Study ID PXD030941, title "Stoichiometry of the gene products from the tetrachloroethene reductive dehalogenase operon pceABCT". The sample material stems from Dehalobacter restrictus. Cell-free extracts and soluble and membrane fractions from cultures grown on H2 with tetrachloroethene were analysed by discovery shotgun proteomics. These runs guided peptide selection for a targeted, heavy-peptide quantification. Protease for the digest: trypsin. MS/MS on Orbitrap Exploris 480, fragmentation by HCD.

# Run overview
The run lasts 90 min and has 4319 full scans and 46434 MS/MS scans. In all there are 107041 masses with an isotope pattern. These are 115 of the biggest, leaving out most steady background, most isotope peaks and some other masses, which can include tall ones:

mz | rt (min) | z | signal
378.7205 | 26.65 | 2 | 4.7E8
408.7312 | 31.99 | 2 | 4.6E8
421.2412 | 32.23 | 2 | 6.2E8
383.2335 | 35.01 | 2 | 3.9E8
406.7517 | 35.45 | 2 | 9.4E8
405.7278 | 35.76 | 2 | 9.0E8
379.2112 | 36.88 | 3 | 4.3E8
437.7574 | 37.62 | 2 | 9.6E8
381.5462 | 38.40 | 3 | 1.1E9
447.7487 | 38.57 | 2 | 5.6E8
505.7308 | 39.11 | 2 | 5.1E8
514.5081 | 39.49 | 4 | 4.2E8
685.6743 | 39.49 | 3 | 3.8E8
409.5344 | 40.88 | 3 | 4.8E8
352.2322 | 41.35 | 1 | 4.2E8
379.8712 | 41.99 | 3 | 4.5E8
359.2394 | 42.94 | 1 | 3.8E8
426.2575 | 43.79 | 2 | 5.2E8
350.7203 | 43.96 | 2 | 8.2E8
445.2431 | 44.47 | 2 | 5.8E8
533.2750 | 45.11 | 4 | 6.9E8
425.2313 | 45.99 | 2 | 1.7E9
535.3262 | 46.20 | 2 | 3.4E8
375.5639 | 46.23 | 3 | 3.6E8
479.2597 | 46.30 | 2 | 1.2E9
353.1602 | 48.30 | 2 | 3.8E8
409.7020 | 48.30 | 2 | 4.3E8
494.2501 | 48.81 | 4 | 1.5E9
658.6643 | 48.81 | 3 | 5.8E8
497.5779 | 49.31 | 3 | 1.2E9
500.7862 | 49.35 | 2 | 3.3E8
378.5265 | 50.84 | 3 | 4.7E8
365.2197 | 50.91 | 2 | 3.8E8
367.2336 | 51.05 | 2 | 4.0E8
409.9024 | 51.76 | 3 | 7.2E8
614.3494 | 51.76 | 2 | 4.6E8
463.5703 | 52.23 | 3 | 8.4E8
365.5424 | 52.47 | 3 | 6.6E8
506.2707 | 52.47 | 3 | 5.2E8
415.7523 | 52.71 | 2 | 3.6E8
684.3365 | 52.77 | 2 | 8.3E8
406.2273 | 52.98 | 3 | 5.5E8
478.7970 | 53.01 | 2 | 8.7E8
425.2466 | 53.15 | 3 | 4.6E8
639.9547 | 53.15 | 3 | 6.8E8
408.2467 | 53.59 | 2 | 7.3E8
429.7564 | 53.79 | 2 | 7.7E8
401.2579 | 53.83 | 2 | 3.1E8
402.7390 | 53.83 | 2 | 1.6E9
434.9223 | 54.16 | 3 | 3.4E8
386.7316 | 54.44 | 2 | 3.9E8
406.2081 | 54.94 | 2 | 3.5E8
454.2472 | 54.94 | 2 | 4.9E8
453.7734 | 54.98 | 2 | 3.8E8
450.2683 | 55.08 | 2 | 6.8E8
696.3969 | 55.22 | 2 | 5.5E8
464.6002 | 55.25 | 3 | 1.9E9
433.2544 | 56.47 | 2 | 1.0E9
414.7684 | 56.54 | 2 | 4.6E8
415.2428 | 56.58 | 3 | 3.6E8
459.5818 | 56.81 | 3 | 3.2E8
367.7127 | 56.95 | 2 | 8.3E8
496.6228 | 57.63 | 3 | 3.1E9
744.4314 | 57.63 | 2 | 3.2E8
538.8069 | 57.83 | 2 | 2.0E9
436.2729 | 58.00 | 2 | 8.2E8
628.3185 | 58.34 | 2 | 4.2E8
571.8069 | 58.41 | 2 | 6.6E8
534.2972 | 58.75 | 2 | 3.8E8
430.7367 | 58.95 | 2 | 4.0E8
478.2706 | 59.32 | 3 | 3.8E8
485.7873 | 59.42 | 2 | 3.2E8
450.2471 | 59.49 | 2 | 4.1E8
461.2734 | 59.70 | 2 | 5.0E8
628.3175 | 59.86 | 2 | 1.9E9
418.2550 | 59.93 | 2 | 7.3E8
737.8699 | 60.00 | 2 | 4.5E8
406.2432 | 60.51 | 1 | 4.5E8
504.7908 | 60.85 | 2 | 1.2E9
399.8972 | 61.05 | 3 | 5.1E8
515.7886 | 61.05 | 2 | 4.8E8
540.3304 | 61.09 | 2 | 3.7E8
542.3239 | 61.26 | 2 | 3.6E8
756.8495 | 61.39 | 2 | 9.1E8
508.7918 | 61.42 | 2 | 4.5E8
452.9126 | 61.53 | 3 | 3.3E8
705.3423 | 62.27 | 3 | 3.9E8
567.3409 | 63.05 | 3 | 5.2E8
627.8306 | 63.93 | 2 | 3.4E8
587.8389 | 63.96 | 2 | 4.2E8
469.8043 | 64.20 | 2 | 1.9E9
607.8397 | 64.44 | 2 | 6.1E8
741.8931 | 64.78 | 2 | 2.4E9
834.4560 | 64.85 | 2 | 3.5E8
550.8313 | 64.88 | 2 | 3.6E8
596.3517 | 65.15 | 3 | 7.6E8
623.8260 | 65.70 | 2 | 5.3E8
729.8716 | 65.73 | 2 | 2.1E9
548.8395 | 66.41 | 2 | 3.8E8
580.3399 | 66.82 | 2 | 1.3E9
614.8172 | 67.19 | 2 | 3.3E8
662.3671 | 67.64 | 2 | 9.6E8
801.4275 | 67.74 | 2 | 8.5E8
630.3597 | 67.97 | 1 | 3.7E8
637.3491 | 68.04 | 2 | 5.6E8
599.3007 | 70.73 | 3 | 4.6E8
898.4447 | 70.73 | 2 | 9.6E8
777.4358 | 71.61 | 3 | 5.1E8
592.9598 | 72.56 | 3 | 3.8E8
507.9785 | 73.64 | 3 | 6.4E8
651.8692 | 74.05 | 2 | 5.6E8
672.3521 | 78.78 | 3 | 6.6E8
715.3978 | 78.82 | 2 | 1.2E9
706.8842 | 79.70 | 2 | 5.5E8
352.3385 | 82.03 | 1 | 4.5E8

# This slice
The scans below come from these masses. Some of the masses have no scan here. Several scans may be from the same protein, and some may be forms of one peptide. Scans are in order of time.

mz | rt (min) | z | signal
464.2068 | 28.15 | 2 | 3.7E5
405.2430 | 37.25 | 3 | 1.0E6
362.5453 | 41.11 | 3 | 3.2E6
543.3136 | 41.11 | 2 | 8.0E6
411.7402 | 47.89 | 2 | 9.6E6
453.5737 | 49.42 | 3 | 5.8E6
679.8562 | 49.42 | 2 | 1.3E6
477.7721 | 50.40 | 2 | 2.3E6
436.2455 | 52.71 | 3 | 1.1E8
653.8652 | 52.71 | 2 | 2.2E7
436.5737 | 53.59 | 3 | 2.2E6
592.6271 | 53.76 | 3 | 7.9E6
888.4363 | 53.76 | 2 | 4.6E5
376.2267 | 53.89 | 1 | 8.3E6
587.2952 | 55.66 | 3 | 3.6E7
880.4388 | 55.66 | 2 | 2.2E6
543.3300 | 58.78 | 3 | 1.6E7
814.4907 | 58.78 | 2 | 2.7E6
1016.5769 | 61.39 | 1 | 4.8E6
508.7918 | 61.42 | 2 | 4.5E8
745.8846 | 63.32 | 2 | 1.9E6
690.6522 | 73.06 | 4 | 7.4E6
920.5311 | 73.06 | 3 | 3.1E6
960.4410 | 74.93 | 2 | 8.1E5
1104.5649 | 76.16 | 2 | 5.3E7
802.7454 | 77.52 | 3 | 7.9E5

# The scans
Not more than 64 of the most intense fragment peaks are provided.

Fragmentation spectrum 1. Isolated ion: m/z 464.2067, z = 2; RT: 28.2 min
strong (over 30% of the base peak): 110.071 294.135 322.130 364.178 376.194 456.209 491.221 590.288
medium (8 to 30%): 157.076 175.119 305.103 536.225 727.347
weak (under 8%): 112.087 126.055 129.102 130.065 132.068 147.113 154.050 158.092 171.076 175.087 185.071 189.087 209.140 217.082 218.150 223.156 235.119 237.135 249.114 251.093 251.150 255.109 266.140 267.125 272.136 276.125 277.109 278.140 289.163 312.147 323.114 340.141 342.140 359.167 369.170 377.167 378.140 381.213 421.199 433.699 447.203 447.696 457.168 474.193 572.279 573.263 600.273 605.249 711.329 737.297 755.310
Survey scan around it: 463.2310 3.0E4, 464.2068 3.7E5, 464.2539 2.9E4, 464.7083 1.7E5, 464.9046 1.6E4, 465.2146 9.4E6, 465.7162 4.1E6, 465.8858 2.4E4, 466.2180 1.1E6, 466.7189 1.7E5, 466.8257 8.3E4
Assignment: SEDNTYAK - strong, 90%
From: DNA-directed RNA polymerase subunit alpha (rpoA, A0A857DEH5)
Fragment ions:
147.113 y1
218.150 y2
381.213 y3
711.329 y6
217.082 b2
129.102 y1-H2O
189.087 a2

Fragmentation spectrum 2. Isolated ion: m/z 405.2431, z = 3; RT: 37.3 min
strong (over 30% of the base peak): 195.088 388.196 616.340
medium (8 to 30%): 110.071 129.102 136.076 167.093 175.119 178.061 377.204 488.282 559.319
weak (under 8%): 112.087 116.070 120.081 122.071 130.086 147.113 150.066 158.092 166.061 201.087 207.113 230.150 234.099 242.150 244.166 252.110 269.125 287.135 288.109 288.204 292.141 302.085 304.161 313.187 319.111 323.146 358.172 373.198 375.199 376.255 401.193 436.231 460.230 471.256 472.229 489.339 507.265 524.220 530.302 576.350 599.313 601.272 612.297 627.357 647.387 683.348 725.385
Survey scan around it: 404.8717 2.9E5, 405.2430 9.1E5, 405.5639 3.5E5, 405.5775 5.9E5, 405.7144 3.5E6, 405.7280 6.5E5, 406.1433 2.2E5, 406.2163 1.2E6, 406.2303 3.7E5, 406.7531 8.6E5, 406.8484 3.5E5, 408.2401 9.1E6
Assignment: KPGAEELITKK - strong, 90%
From: Nucleotidase (GQ588_03055, A0A857DEK4)
Fragment ions:
147.113 y1
376.255 y3
489.339 y4
612.297 b6
725.385 b7
129.102 y1-H2O
130.086 y1-NH3

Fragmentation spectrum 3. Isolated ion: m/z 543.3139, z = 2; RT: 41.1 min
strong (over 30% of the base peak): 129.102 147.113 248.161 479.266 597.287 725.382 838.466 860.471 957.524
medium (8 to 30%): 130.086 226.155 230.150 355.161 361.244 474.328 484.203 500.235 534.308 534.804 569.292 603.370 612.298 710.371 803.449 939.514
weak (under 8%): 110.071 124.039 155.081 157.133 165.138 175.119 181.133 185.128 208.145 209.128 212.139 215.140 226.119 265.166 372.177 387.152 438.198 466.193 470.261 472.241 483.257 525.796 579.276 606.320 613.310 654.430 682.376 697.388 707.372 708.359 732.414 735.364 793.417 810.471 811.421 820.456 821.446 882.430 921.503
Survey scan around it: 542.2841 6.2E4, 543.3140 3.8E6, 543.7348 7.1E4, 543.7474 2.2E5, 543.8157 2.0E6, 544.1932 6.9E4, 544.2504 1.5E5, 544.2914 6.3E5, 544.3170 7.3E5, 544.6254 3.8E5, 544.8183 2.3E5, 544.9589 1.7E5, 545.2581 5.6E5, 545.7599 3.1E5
Compared with scan 2, this peptide measures about 128.09 Da lighter. The peaks in common include scan 2's b6, b7 and y1. Moved by the same mass: that scan's y3 to 248.161 (y2 here), y4 to 361.244 (y3 here).
Assignment: KPGAEELITK - very strong, 99%
From: Nucleotidase (GQ588_03055, A0A857DEK4)
Fragment ions:
147.113 y1
248.161 y2
361.244 y3
474.328 y4
603.370 y5
732.414 y6
803.449 y7
860.471 y8
957.524 y9
479.266 y9++
226.155 b2
483.257 b5
612.298 b6
725.382 b7
838.466 b8
939.514 b9
470.261 b9++
129.102 y1-H2O
130.086 y1-NH3
230.150 y2-H2O
208.145 b2-H2O
209.128 b2-NH3
265.166 b3-H2O
707.372 b7-H2O
708.359 b7-NH3
820.456 b8-H2O
821.446 b8-NH3
921.503 b9-H2O
697.388 a7
810.471 a8
534.308 p-H2O++
534.804 p-NH3++
155.081 int. PG
215.140 int. IT
226.119 int. PGA
355.161 int. PGAE
372.177 int. EEL
387.152 int. GAEE
484.203 int. PGAEE
597.287 int. PGAEEL

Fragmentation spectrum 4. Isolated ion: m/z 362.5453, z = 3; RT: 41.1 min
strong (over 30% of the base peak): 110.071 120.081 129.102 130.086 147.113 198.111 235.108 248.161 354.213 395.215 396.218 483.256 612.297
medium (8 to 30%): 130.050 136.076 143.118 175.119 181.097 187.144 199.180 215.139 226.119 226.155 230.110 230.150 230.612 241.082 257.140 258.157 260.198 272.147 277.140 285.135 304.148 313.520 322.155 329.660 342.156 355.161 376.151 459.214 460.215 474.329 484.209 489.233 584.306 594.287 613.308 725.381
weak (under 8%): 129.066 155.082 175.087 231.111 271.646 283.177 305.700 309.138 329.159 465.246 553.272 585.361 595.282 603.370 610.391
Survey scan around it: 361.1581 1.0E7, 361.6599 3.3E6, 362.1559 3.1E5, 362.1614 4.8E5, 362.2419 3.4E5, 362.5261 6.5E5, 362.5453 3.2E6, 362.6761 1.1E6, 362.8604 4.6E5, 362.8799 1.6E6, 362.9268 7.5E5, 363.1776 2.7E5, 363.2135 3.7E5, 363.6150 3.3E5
Same neutral mass as scan 3, at another charge and at about the same time. Shared peaks include scan 3's b2, b5, b6, b7, y1, y2, y4 and y5.
Assignment: KPGAEELITK - very strong, 99%
From: Nucleotidase (GQ588_03055, A0A857DEK4)
Fragment ions:
147.113 y1
248.161 y2
474.329 y4
603.370 y5
226.155 b2
283.177 b3
354.213 b4
483.256 b5
612.297 b6
725.381 b7
129.102 y1-H2O
130.086 y1-NH3
230.150 y2-H2O
585.361 y5-H2O
465.246 b5-H2O
594.287 b6-H2O
584.306 a6
226.119 int. PGA
355.161 int. PGAE

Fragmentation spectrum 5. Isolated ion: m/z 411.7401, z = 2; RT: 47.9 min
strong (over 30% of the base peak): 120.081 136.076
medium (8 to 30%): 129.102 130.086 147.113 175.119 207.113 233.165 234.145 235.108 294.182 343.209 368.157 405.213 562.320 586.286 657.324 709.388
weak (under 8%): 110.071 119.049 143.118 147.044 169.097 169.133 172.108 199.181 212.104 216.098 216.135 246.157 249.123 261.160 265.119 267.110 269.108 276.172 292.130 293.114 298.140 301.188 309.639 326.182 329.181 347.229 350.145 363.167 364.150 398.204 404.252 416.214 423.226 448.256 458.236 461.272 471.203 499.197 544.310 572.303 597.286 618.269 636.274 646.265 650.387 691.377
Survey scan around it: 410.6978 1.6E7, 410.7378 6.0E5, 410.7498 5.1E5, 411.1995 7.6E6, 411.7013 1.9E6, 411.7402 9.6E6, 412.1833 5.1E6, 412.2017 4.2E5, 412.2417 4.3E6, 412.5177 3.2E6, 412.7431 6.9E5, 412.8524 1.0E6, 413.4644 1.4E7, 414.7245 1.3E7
Assignment: IFTGGLSK - very strong, 99%
From: Nucleotidase (GQ588_03055, A0A857DEK4)
Fragment ions:
147.113 y1
234.145 y2
347.229 y3
404.252 y4
461.272 y5
562.320 y6
709.388 y7
261.160 b2
129.102 y1-H2O
130.086 y1-NH3
216.135 y2-H2O
544.310 y6-H2O
691.377 y7-H2O
458.236 b5-H2O
233.165 a2
216.098 int. TGG
329.181 int. TGGL
363.167 int. FTGG
120.081 imm(F)
Looks chimeric with: TEHMFMDPAR (3+), giving y1 175.119, y2 246.157, y3 343.209, b3 368.157, b4 499.197, b5 646.265

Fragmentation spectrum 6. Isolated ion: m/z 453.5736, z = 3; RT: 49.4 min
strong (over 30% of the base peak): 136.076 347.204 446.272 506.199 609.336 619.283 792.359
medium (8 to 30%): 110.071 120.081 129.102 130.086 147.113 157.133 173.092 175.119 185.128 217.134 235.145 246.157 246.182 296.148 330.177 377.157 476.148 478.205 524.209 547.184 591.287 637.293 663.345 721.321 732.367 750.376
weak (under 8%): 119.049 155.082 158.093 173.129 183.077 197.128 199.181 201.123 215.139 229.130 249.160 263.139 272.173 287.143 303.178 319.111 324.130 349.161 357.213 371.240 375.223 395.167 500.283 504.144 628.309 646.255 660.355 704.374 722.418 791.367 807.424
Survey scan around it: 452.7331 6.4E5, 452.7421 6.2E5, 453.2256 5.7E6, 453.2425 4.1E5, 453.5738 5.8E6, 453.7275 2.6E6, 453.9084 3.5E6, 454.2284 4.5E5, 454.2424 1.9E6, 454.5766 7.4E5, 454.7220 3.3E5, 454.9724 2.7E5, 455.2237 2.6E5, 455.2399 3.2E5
Assignment: EAGHEIIYVTAR - very strong, 99%
From: Nucleotidase (GQ588_03055, A0A857DEK4)
Fragment ions:
175.119 y1
246.157 y2
347.204 y3
446.272 y4
609.336 y5
722.418 y6
395.167 b4
524.209 b5
637.293 b6
750.376 b7
158.093 y1-NH3
229.130 y2-NH3
330.177 y3-NH3
183.077 b2-H2O
377.157 b4-H2O
506.199 b5-H2O
619.283 b6-H2O
732.367 b7-H2O
173.092 a2
173.129 int. VT-CO
201.123 int. VT
235.145 int. YV-CO
263.139 int. YV
324.130 int. GHE
110.071 imm(H)
136.076 imm(Y)

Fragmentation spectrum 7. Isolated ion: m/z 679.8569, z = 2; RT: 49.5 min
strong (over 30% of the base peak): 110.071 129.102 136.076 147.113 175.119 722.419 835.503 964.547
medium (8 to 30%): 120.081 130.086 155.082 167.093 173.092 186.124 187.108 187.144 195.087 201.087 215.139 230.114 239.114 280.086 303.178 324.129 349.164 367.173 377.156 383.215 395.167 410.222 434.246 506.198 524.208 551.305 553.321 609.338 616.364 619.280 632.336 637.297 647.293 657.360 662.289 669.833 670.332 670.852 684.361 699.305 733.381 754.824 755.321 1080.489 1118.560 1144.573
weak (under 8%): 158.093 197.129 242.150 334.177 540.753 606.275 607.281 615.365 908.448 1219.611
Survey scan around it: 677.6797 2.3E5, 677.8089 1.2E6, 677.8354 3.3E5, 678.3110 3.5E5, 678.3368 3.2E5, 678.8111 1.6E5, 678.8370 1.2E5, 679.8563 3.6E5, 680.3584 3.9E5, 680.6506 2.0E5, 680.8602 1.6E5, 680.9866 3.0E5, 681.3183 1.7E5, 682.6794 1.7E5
Same neutral mass as scan 6, in a different charge state and at about the same time. Recurring here: that scan's b4, b5, b6, y1, y5 and y6.
Assignment: EAGHEIIYVTAR - very strong, 99%
From: Nucleotidase (GQ588_03055, A0A857DEK4)
Fragment ions:
175.119 y1
609.338 y5
722.419 y6
835.503 y7
964.547 y8
551.305 y9++
201.087 b2
395.167 b4
524.208 b5
637.297 b6
158.093 y1-NH3
377.156 b4-H2O
506.198 b5-H2O
619.280 b6-H2O
173.092 a2
230.114 a3
367.173 a4
670.852 p-H2O++
167.093 int. GH-CO
195.087 int. GH
324.129 int. GHE
110.071 imm(H)
136.076 imm(Y)

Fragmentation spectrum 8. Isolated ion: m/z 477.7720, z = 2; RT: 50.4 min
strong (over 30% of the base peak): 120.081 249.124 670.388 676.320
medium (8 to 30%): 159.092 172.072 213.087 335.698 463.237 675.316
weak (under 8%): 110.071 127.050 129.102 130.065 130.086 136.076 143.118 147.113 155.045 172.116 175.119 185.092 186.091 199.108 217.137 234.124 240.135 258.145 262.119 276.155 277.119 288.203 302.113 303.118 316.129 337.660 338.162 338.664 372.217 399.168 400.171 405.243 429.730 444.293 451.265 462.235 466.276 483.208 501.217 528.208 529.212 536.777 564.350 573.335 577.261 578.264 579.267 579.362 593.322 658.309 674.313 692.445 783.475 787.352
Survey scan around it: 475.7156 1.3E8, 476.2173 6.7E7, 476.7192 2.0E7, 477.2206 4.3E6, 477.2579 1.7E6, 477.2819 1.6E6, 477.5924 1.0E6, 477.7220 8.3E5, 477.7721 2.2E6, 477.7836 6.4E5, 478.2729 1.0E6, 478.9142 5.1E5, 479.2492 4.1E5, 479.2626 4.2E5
Assignment: GNLPEGVIR - very strong, 99%
From: Nucleotidase (GQ588_03055, A0A857DEK4)
Fragment ions:
175.119 y1
288.203 y2
444.293 y4
573.335 y5
670.388 y6
335.698 y6++
783.475 y7
172.072 b2
155.045 b2-NH3

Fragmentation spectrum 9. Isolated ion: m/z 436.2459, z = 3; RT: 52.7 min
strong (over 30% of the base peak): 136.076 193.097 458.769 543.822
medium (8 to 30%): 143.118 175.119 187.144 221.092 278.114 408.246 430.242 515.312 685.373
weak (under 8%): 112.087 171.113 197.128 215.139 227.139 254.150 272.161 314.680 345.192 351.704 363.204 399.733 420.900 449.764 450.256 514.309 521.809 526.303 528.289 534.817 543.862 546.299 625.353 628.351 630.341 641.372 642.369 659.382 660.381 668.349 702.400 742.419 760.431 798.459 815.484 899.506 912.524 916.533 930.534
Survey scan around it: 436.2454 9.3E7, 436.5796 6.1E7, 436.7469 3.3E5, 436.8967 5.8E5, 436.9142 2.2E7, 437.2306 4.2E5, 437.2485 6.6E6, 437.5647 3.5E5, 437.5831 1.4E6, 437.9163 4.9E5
Assignment: GYGITLGNSLRR - very strong, 99%
From: DNA-directed RNA polymerase subunit alpha (rpoA, A0A857DEH5)
Fragment ions:
175.119 y1
702.400 y6
351.704 y6++
815.484 y7
408.246 y7++
916.533 y8
458.769 y8++
515.312 y9++
543.822 y10++
625.353 y11++
221.092 b2
278.114 b3
514.309 y4-NH3
628.351 y5-NH3
314.680 y5-NH3++
685.373 y6-NH3
798.459 y7-NH3
399.733 y7-NH3++
899.506 y8-NH3
449.764 y8-H2O++
450.256 y8-NH3++
534.817 y10-H2O++
193.097 a2
430.242 p-H2O+++
143.118 int. GI-CO
171.113 int. GI
187.144 int. IT-CO
197.128 int. IT-H2O
215.139 int. IT
254.150 int. GIT-H2O
272.161 int. GIT
112.087 imm(R-NH3)
136.076 imm(Y)

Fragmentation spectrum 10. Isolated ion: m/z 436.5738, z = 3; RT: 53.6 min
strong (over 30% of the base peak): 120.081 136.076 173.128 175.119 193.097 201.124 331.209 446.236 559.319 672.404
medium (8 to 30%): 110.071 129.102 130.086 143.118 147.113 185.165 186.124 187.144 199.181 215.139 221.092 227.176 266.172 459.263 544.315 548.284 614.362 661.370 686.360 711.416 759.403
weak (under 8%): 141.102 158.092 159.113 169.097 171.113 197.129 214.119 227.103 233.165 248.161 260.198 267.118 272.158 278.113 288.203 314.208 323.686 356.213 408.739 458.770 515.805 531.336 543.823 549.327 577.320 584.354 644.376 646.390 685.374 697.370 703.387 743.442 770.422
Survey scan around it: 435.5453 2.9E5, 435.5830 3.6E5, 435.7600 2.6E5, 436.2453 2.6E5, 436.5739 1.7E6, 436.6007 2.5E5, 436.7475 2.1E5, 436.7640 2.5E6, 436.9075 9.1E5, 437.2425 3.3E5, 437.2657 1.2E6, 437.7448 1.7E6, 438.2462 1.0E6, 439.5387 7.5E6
Compared with scan 9, the neutral mass is about 0.98 Da heavier. Recurring here: that scan's b2, b3 and y1. Shifted by that mass, divided by the ion's charge: scan 9's y6 to 703.387, y7++ to 408.739, y8++ to 459.263, y9++ to 515.805, y10++ to 544.315.
Assignment: GYGITLGN(+0.98)SLRR - very strong, 99%
From: DNA-directed RNA polymerase subunit alpha (rpoA, A0A857DEH5)
Fragment ions:
175.119 y1
531.336 y4
266.172 y4++
323.686 y5++
703.387 y6
408.739 y7++
459.263 y8++
515.805 y9++
544.315 y10++
221.092 b2
278.113 b3
158.092 y1-NH3
685.374 y6-H2O
686.360 y6-NH3
193.097 a2
136.076 imm(Y)

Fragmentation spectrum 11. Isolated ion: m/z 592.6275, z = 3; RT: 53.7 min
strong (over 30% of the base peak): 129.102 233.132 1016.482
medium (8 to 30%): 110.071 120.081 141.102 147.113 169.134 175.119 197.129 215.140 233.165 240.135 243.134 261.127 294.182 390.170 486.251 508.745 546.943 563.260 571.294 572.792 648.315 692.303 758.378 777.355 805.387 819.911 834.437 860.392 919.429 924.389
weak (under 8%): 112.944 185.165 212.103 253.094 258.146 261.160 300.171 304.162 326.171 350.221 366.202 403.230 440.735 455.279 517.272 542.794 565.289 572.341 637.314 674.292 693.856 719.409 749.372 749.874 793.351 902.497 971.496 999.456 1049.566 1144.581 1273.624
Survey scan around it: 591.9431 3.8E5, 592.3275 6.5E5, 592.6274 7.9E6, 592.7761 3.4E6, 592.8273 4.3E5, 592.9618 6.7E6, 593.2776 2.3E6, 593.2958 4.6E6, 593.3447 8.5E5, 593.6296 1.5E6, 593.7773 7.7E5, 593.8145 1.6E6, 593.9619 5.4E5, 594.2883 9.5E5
Assignment: M(+15.99)LEIEKPNIEC(+57.02)VER - very strong, 99%
From: DNA-directed RNA polymerase subunit alpha (rpoA, A0A857DEH5)
Fragment ions:
175.119 y1
304.162 y2
403.230 y3
563.260 y4
692.303 y5
805.387 y6
919.429 y7
1016.482 y8
508.745 y8++
1144.581 y9
572.792 y9++
1273.624 y10
637.314 y10++
693.856 y11++
758.378 y12++
261.127 b2
390.170 b3
971.496 b8
486.251 b8++
542.794 b9++
674.292 y5-H2O
999.456 y8-NH3
749.372 y12-H2O++
197.129 b2-CH4SO
326.171 b3-CH4SO
233.132 a2
571.294 p-CH4SO+++
212.103 int. PN
215.140 int. LE-CO
240.135 int. EK-H2O
243.134 int. LE
258.146 int. EK
749.874 y12-H2O++ M+1
Looks chimeric with: LFM(+15.99)EMNVER (2+), giving b2 261.160, y4 517.272, y5 648.315, y6 777.355, y7 924.389

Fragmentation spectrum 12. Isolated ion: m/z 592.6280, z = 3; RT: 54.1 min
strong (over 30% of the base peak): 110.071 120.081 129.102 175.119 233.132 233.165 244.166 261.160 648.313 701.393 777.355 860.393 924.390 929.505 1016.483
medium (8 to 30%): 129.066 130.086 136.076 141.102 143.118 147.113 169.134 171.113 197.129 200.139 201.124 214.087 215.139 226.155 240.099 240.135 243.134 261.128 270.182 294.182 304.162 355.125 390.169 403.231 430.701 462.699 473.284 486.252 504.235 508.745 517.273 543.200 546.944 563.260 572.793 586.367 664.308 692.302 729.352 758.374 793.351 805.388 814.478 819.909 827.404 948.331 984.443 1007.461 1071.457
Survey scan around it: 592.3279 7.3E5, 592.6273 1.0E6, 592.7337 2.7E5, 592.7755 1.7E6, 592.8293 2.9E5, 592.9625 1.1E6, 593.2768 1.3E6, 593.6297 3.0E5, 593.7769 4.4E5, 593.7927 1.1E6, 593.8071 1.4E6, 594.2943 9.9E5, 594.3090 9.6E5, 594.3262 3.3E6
The same precursor as scan 11 and at about the same time. Shared peaks include that scan's y3, y4, y5, y6, y8, y8++, y9++ and y12++.
Assignment: M(+15.99)LEIEKPNIEC(+57.02)VER - very strong, 99%
From: DNA-directed RNA polymerase subunit alpha (rpoA, A0A857DEH5)
Fragment ions:
175.119 y1
304.162 y2
403.231 y3
563.260 y4
692.302 y5
805.388 y6
1016.483 y8
508.745 y8++
572.793 y9++
758.374 y12++
261.128 b2
390.169 b3
486.252 b8++
197.129 b2-CH4SO
233.132 a2
Looks chimeric with: LFM(+15.99)EMNVER (2+), giving b2 261.160, y4 517.273, y5 648.313, y6 777.355, y7 924.390, y8 1071.457

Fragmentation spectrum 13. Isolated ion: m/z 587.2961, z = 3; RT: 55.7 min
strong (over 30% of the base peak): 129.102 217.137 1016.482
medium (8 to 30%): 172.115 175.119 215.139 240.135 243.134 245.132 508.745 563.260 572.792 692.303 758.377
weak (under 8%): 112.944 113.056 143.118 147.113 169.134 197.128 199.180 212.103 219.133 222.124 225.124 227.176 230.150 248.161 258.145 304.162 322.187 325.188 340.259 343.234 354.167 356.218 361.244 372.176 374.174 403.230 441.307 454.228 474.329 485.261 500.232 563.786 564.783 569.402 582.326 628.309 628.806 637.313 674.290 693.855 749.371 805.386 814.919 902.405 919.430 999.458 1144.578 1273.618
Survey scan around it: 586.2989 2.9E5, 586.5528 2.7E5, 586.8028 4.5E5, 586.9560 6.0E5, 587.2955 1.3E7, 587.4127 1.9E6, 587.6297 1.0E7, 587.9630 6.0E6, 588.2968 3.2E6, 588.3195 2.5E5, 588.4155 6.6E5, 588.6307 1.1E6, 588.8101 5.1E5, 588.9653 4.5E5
Compared with scan 11, the neutral mass is about 15.99 Da lighter. Recurring here: that scan's y8, y8++, y9, y9++, y10, y10++, y11++ and y12++. Moved by the same mass: that scan's b2 to 245.132, b3 to 374.174.
Assignment: MLEIEKPNIEC(+57.02)VER - very strong, 99%
From: DNA-directed RNA polymerase subunit alpha (rpoA, A0A857DEH5)
Fragment ions:
175.119 y1
304.162 y2
403.230 y3
563.260 y4
692.303 y5
805.386 y6
919.430 y7
1016.482 y8
508.745 y8++
1144.578 y9
572.792 y9++
1273.618 y10
637.313 y10++
693.855 y11++
758.377 y12++
814.919 y13++
245.132 b2
374.174 b3
674.290 y5-H2O
902.405 y7-NH3
999.458 y8-NH3
500.232 y8-NH3++
563.786 y9-H2O++
628.309 y10-H2O++
628.806 y10-NH3++
749.371 y12-H2O++
217.137 a2
212.103 int. PN
215.139 int. LE-CO
225.124 int. LE-H2O
230.150 int. EK-CO
240.135 int. EK-H2O
243.134 int. LE
258.145 int. EK
325.188 int. PNI
354.167 int. EIE-H2O
356.218 int. LEI
372.176 int. EIE
454.228 int. PNIE
485.261 int. LEIE

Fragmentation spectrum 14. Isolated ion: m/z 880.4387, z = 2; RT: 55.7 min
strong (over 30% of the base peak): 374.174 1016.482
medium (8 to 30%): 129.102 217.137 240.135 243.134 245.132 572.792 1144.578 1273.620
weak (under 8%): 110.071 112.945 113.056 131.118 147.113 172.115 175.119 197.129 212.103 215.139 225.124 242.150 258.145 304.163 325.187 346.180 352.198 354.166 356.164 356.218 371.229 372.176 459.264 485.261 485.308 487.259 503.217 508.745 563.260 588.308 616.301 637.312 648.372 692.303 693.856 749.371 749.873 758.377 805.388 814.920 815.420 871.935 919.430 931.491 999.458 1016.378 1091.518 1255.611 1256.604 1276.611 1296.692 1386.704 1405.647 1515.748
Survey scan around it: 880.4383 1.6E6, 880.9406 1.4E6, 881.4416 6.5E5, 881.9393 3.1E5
Same neutral mass as scan 13, at another charge and at about the same time. Recurring here: scan 13's y8++, y9, y9++, y10, y10++, y11++, y12++ and y13++.
Assignment: MLEIEKPNIEC(+57.02)VER - very strong, 99%
From: DNA-directed RNA polymerase subunit alpha (rpoA, A0A857DEH5)
Fragment ions:
175.119 y1
304.163 y2
563.260 y4
692.303 y5
805.388 y6
919.430 y7
1016.482 y8
508.745 y8++
1144.578 y9
572.792 y9++
1273.620 y10
637.312 y10++
1386.704 y11
693.856 y11++
1515.748 y12
758.377 y12++
814.920 y13++
245.132 b2
374.174 b3
487.259 b4
616.301 b5
999.458 y8-NH3
1255.611 y10-H2O
1256.604 y10-NH3
749.371 y12-H2O++
356.164 b3-H2O
217.137 a2
346.180 a3
459.264 a4
588.308 a5
212.103 int. PN
215.139 int. LE-CO
225.124 int. LE-H2O
240.135 int. EK-H2O
243.134 int. LE
258.145 int. EK
325.187 int. PNI
354.166 int. EIE-H2O
356.218 int. LEI
371.229 int. IEK
372.176 int. EIE
485.261 int. LEIE
749.873 y12-H2O++ M+1
815.420 y13++ M+1

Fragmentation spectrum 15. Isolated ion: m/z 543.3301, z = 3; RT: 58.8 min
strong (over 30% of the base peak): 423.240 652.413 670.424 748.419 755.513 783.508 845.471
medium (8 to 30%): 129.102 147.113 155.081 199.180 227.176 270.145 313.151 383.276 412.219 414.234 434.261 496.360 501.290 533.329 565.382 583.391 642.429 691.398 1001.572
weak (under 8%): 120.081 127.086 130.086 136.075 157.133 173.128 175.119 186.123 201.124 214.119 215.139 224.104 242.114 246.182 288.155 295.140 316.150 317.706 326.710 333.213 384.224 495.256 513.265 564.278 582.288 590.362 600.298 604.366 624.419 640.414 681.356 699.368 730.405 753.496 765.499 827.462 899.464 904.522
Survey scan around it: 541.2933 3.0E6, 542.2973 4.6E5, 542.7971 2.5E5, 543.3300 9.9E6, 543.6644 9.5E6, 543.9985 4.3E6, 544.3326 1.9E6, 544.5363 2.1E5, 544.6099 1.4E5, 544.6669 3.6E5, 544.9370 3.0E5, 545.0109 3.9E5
Assignment: RILLSSLPGSAVTSVK - very strong, 99%
From: DNA-directed RNA polymerase subunit alpha (rpoA, A0A857DEH5)
Fragment ions:
147.113 y1
246.182 y2
333.213 y3
434.261 y4
533.329 y5
604.366 y6
691.398 y7
748.419 y8
845.471 y9
423.240 y9++
383.276 b3
496.360 b4
583.391 b5
670.424 b6
783.508 b7
129.102 y1-H2O
130.086 y1-NH3
730.405 y8-H2O
827.462 y9-H2O
414.234 y9-H2O++
127.086 b2-NH3++
565.382 b5-H2O
652.413 b6-H2O
326.710 b6-H2O++
765.499 b7-H2O
642.429 a6
755.513 a7
155.081 int. PG
173.128 int. LS-CO
199.180 int. IL-CO
201.124 int. LS
224.104 int. PGS-H2O
227.176 int. IL
242.114 int. PGS
270.145 int. LSS-H2O
288.155 int. LSS
313.151 int. PGSA
412.219 int. PGSAV
513.265 int. PGSAVT

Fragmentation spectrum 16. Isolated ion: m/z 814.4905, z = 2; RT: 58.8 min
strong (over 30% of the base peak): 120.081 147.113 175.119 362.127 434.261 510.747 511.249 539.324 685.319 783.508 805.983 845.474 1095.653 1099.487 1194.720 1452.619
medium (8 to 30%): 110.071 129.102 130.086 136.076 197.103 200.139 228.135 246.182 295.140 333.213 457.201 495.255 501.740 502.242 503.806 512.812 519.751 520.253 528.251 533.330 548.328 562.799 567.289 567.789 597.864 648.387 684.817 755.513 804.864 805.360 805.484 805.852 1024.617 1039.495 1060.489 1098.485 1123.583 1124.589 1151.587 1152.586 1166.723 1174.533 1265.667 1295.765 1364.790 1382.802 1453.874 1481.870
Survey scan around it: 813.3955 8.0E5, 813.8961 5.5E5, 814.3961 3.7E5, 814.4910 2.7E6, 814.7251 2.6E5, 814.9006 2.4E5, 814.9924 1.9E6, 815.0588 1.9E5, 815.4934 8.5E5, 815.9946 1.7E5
The same neutral mass as scan 15, at another charge and at about the same time. Shared peaks include that scan's b7, y1, y2, y3, y4, y5 and y9.
Assignment: RILLSSLPGSAVTSVK - strong, 90%
From: DNA-directed RNA polymerase subunit alpha (rpoA, A0A857DEH5)
Fragment ions:
147.113 y1
246.182 y2
333.213 y3
434.261 y4
533.330 y5
845.474 y9
783.508 b7
1024.617 b10
512.812 b10++
1095.653 b11
548.328 b11++
1194.720 b12
597.864 b12++
1295.765 b13
648.387 b13++
1382.802 b14
1481.870 b15
129.102 y1-H2O
130.086 y1-NH3
1453.874 y15-H2O
503.806 b10-H2O++
539.324 b11-H2O++
1364.790 b14-H2O
755.513 a7
1166.723 a12
805.484 p-H2O++
805.983 p-NH3++

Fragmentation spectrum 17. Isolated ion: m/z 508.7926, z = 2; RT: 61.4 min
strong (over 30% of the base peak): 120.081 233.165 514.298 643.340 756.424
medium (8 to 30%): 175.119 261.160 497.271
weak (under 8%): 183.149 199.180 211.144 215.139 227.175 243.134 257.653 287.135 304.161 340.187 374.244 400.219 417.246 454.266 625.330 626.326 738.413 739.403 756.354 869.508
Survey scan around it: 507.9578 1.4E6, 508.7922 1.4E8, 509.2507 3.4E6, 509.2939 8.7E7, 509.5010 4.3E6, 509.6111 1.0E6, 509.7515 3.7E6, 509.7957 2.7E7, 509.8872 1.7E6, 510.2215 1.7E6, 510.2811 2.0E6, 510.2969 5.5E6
Assignment: FIIEPLER - very strong, 99%
From: DNA-directed RNA polymerase subunit alpha (rpoA, A0A857DEH5)
Fragment ions:
175.119 y1
304.161 y2
417.246 y3
514.298 y4
257.653 y4++
643.340 y5
756.424 y6
869.508 y7
261.160 b2
374.244 b3
287.135 y2-NH3
400.219 y3-NH3
497.271 y4-NH3
625.330 y5-H2O
738.413 y6-H2O
739.403 y6-NH3
233.165 a2
183.149 int. PL-CO
199.180 int. II-CO
211.144 int. PL
215.139 int. IE-CO
227.175 int. II
243.134 int. IE
340.187 int. IEP
120.081 imm(F)

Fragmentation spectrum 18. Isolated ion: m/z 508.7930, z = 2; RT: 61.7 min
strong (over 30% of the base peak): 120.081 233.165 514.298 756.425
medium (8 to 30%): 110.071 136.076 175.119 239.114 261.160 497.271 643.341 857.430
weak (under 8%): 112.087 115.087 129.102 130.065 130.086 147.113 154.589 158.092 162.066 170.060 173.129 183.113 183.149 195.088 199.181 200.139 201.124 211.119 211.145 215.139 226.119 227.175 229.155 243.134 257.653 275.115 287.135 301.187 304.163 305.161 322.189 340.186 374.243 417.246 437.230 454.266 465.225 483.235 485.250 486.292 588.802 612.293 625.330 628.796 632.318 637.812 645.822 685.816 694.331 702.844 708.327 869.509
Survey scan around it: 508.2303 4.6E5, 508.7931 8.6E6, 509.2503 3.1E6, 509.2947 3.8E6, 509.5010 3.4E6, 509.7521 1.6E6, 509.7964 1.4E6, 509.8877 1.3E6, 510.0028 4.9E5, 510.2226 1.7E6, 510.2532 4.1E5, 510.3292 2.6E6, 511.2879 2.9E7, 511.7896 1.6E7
The same precursor as scan 17 and at about the same time. The peaks in common include that scan's y1, y2, y3, y4, y4++, y5, y6 and y7.
Assignment: FIIEPLER - very strong, 99%
From: DNA-directed RNA polymerase subunit alpha (rpoA, A0A857DEH5)
Fragment ions:
175.119 y1
304.163 y2
417.246 y3
514.298 y4
257.653 y4++
643.341 y5
756.425 y6
869.509 y7
261.160 b2
374.243 b3
158.092 y1-NH3
287.135 y2-NH3
497.271 y4-NH3
625.330 y5-H2O
233.165 a2
183.149 int. PL-CO
199.181 int. II-CO
211.145 int. PL
215.139 int. IE-CO
227.175 int. II
243.134 int. IE
340.186 int. IEP
112.087 imm(R-NH3)
120.081 imm(F)
Looks chimeric with: HTPFFNNYRPQFYFR (4+), giving b2 239.114, y2 322.189, b4 483.235, y3 485.250, y4 632.318, y6 857.430

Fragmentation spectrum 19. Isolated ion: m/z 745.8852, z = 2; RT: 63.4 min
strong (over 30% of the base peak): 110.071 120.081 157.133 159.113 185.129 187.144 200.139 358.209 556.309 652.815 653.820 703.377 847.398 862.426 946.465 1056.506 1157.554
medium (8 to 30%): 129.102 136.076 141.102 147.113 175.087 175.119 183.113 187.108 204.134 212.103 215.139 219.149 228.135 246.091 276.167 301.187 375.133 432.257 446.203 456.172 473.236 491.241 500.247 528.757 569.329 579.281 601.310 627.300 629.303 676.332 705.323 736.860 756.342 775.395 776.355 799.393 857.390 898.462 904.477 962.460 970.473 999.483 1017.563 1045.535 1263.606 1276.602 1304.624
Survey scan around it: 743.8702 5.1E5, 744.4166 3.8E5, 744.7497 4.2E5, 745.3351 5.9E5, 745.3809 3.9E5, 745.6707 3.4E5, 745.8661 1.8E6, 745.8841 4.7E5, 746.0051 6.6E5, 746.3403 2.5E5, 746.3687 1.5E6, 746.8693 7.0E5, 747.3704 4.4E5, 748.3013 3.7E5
Assignment: NMEVLFSTPEPVK - moderate, 65%
From: Nucleotidase (GQ588_03055, A0A857DEK4), if the peptide is right
Fragment ions:
147.113 y1
569.329 y5
904.477 y8
1017.563 y9
246.091 b2
375.133 b3
129.102 y1-H2O
120.081 imm(F)

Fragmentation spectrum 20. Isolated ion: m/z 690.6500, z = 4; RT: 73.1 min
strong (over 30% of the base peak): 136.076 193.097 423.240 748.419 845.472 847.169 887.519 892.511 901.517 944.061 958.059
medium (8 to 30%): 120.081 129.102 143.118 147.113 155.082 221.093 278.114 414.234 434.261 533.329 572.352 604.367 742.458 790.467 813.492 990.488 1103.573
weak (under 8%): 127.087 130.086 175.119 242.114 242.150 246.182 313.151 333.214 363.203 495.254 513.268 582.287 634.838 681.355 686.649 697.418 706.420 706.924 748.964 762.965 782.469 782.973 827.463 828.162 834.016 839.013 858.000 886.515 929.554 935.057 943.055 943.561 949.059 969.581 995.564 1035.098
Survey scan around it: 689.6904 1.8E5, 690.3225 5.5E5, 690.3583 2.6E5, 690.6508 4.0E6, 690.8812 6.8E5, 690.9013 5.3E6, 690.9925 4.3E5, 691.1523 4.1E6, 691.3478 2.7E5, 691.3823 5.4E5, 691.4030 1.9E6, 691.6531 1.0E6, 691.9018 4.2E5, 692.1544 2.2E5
Relative to scan 15, this peptide measures about 1131.60 Da heavier. Shared peaks include that scan's y2, y3, y4, y5, y6, y8, y9 and y9++.
Assignment: GYGITLGNSLRRILLSSLPGSAVTSVK - very strong, 99%
From: DNA-directed RNA polymerase subunit alpha (rpoA, A0A857DEH5)
Fragment ions:
147.113 y1
246.182 y2
333.214 y3
434.261 y4
533.329 y5
604.367 y6
748.419 y8
845.472 y9
423.240 y9++
790.467 y23+++
828.162 y24+++
847.169 y25+++
221.093 b2
278.114 b3
858.000 b16++
901.517 b17++
958.059 b18++
1035.098 b20++
129.102 y1-H2O
130.086 y1-NH3
827.463 y9-H2O
414.234 y9-H2O++
892.511 b17-H2O++
949.059 b18-H2O++
193.097 a2
127.087 int. PG-CO
155.082 int. PG
242.114 int. PGS
313.151 int. PGSA
513.268 int. PGSAVT
136.076 imm(Y)

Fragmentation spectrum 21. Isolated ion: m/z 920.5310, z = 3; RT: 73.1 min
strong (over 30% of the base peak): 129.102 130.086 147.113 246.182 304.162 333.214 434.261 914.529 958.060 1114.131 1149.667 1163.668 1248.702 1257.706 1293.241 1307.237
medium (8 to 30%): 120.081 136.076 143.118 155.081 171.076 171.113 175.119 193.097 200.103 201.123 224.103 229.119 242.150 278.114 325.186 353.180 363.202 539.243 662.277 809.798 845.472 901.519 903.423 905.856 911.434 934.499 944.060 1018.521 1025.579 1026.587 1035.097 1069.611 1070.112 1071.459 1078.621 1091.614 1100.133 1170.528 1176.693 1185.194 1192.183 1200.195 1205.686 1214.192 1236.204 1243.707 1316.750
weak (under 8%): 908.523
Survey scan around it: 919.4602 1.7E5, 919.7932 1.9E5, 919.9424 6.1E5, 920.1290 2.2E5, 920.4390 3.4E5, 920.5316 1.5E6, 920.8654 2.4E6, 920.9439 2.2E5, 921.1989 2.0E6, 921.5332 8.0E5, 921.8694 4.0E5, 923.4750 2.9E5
Same neutral mass as scan 20, in a different charge state and at about the same time. The peaks in common include that scan's b17++, b18++, b20++, y1, y2, y3, y4 and y9.
Assignment: GYGITLGNSLRRILLSSLPGSAVTSVK - strong, 90%
From: DNA-directed RNA polymerase subunit alpha (rpoA, A0A857DEH5)
Fragment ions:
147.113 y1
246.182 y2
333.214 y3
434.261 y4
845.472 y9
1185.194 y23++
278.114 b3
901.519 b17++
958.060 b18++
1035.097 b20++
1078.621 b21++
1114.131 b22++
1163.668 b23++
1214.192 b24++
1257.706 b25++
1307.237 b26++
129.102 y1-H2O
130.086 y1-NH3
1176.693 y23-NH3++
1026.587 b20-NH3++
1069.611 b21-H2O++
1205.686 b24-NH3++
1248.702 b25-H2O++
193.097 a2
914.529 p-H2O+++
143.118 int. GI-CO
155.081 int. PG
171.113 int. GI
201.123 int. SL
136.076 imm(Y)
1070.112 b21-H2O++ M+1

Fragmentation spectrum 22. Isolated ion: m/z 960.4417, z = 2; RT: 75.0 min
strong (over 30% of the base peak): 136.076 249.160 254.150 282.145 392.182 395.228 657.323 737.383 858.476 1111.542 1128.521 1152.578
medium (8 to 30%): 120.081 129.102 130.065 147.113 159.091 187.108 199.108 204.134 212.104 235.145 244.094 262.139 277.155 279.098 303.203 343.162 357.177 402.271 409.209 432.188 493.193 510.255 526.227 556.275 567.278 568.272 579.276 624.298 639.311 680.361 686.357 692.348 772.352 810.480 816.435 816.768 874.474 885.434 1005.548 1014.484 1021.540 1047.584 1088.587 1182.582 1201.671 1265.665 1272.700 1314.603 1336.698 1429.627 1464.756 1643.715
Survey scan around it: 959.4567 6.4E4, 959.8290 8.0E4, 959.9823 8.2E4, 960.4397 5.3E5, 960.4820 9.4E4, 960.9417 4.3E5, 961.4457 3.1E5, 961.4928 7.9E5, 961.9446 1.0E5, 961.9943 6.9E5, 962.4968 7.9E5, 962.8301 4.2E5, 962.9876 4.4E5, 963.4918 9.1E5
Assignment: IYDVDWNELDTFFDK - very strong, 99%
From: Nucleotidase (GQ588_03055, A0A857DEK4)
Fragment ions:
147.113 y1
262.139 y2
409.209 y3
556.275 y4
657.323 y5
772.352 y6
885.434 y7
1014.484 y8
1128.521 y9
1314.603 y10
1429.627 y11
1643.715 y13
277.155 b2
392.182 b3
129.102 y1-H2O
639.311 y5-H2O
249.160 a2
357.177 int. NEL
493.193 int. YDVD
120.081 imm(F)
136.076 imm(Y)
159.091 imm(W)

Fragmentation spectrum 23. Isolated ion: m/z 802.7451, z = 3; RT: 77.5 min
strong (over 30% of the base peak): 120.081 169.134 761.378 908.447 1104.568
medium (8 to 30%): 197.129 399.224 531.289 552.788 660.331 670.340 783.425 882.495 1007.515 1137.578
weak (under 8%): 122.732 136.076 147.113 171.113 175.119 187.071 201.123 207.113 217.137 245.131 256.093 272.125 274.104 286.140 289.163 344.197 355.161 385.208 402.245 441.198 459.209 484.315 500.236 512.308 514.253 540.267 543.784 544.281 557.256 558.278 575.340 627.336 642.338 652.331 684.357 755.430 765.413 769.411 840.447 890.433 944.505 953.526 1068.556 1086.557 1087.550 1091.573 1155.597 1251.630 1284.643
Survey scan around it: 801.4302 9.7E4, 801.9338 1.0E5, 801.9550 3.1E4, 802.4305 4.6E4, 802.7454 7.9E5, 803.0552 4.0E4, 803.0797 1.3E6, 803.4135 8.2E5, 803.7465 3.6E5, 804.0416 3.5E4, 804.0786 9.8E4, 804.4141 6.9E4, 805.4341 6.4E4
Assignment: IGLDIDGVVADSFPVFTEELNR - very strong, 99%
From: Nucleotidase (GQ588_03055, A0A857DEK4)
Fragment ions:
175.119 y1
289.163 y2
402.245 y3
531.289 y4
660.331 y5
761.378 y6
908.447 y7
1007.515 y8
1104.568 y9
552.788 y9++
1251.630 y10
171.113 b2
399.224 b4
512.308 b5
627.336 b6
684.357 b7
783.425 b8
882.495 b9
953.526 b10
1068.556 b11
1155.597 b12
1086.557 y9-H2O
1087.550 y9-NH3
543.784 y9-H2O++
765.413 b8-H2O
1137.578 b12-H2O
1284.643 b13-H2O
484.315 a5
755.430 a8
169.134 int. PV-CO
187.071 int. AD
197.129 int. PV
256.093 int. ADS-H2O
272.125 int. DGV
274.104 int. ADS
286.140 int. GLD
344.197 int. FPV
385.208 int. IDGV
120.081 imm(F)
544.281 y9-H2O++ M+1

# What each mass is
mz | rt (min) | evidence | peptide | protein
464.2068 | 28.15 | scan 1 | SEDNTYAK | rpoA
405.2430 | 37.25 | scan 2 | KPGAEELITKK | Nucleotidase (A0A857DEK4)
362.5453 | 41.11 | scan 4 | KPGAEELITK | Nucleotidase (A0A857DEK4)
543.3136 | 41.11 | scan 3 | KPGAEELITK | Nucleotidase (A0A857DEK4)
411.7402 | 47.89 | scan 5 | IFTGGLSK | Nucleotidase (A0A857DEK4)
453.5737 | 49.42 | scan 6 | EAGHEIIYVTAR | Nucleotidase (A0A857DEK4)
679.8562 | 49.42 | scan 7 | EAGHEIIYVTAR | Nucleotidase (A0A857DEK4)
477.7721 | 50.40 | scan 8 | GNLPEGVIR | Nucleotidase (A0A857DEK4)
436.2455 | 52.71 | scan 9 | GYGITLGNSLRR | rpoA
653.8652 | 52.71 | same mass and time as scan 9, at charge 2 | GYGITLGNSLRR | rpoA
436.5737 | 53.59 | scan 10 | GYGITLGN(+0.98)SLRR | rpoA
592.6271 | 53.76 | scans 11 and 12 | M(+15.99)LEIEKPNIEC(+57.02)VER | rpoA
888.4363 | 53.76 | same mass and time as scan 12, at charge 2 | M(+15.99)LEIEKPNIEC(+57.02)VER | rpoA
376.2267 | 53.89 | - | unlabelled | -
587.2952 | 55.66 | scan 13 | MLEIEKPNIEC(+57.02)VER | rpoA
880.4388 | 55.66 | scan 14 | MLEIEKPNIEC(+57.02)VER | rpoA
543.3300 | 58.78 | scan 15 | RILLSSLPGSAVTSVK | rpoA
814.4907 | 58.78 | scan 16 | RILLSSLPGSAVTSVK | rpoA
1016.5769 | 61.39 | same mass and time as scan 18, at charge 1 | FIIEPLER | rpoA
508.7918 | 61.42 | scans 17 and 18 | FIIEPLER | rpoA
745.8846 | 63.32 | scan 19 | NMEVLFSTPEPVK (uncertain) | Nucleotidase (A0A857DEK4), if the peptide is right
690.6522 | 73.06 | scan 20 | GYGITLGNSLRRILLSSLPGSAVTSVK | rpoA
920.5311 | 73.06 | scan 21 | GYGITLGNSLRRILLSSLPGSAVTSVK | rpoA
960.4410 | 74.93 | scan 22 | IYDVDWNELDTFFDK | Nucleotidase (A0A857DEK4)
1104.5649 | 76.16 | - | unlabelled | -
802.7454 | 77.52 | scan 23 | IGLDIDGVVADSFPVFTEELNR | Nucleotidase (A0A857DEK4)

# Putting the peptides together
- Scans 1, 9, 10, 11, 12, 13, 14, 15, 16, 17, 18, 20 and 21: 6 peptides of DNA-directed RNA polymerase subunit alpha (rpoA, A0A857DEH5). These scans cover residues 1-57 of its 315 residues.
- Scans 2, 3, 4, 5, 6, 7, 8, 22 and 23: 7 peptides of Nucleotidase (GQ588_03055, A0A857DEK4). These scans cover residues 5-26, 43-57, 81-103, 116-123 and 163-171 of its 192 residues. Scan 19 may belong here too.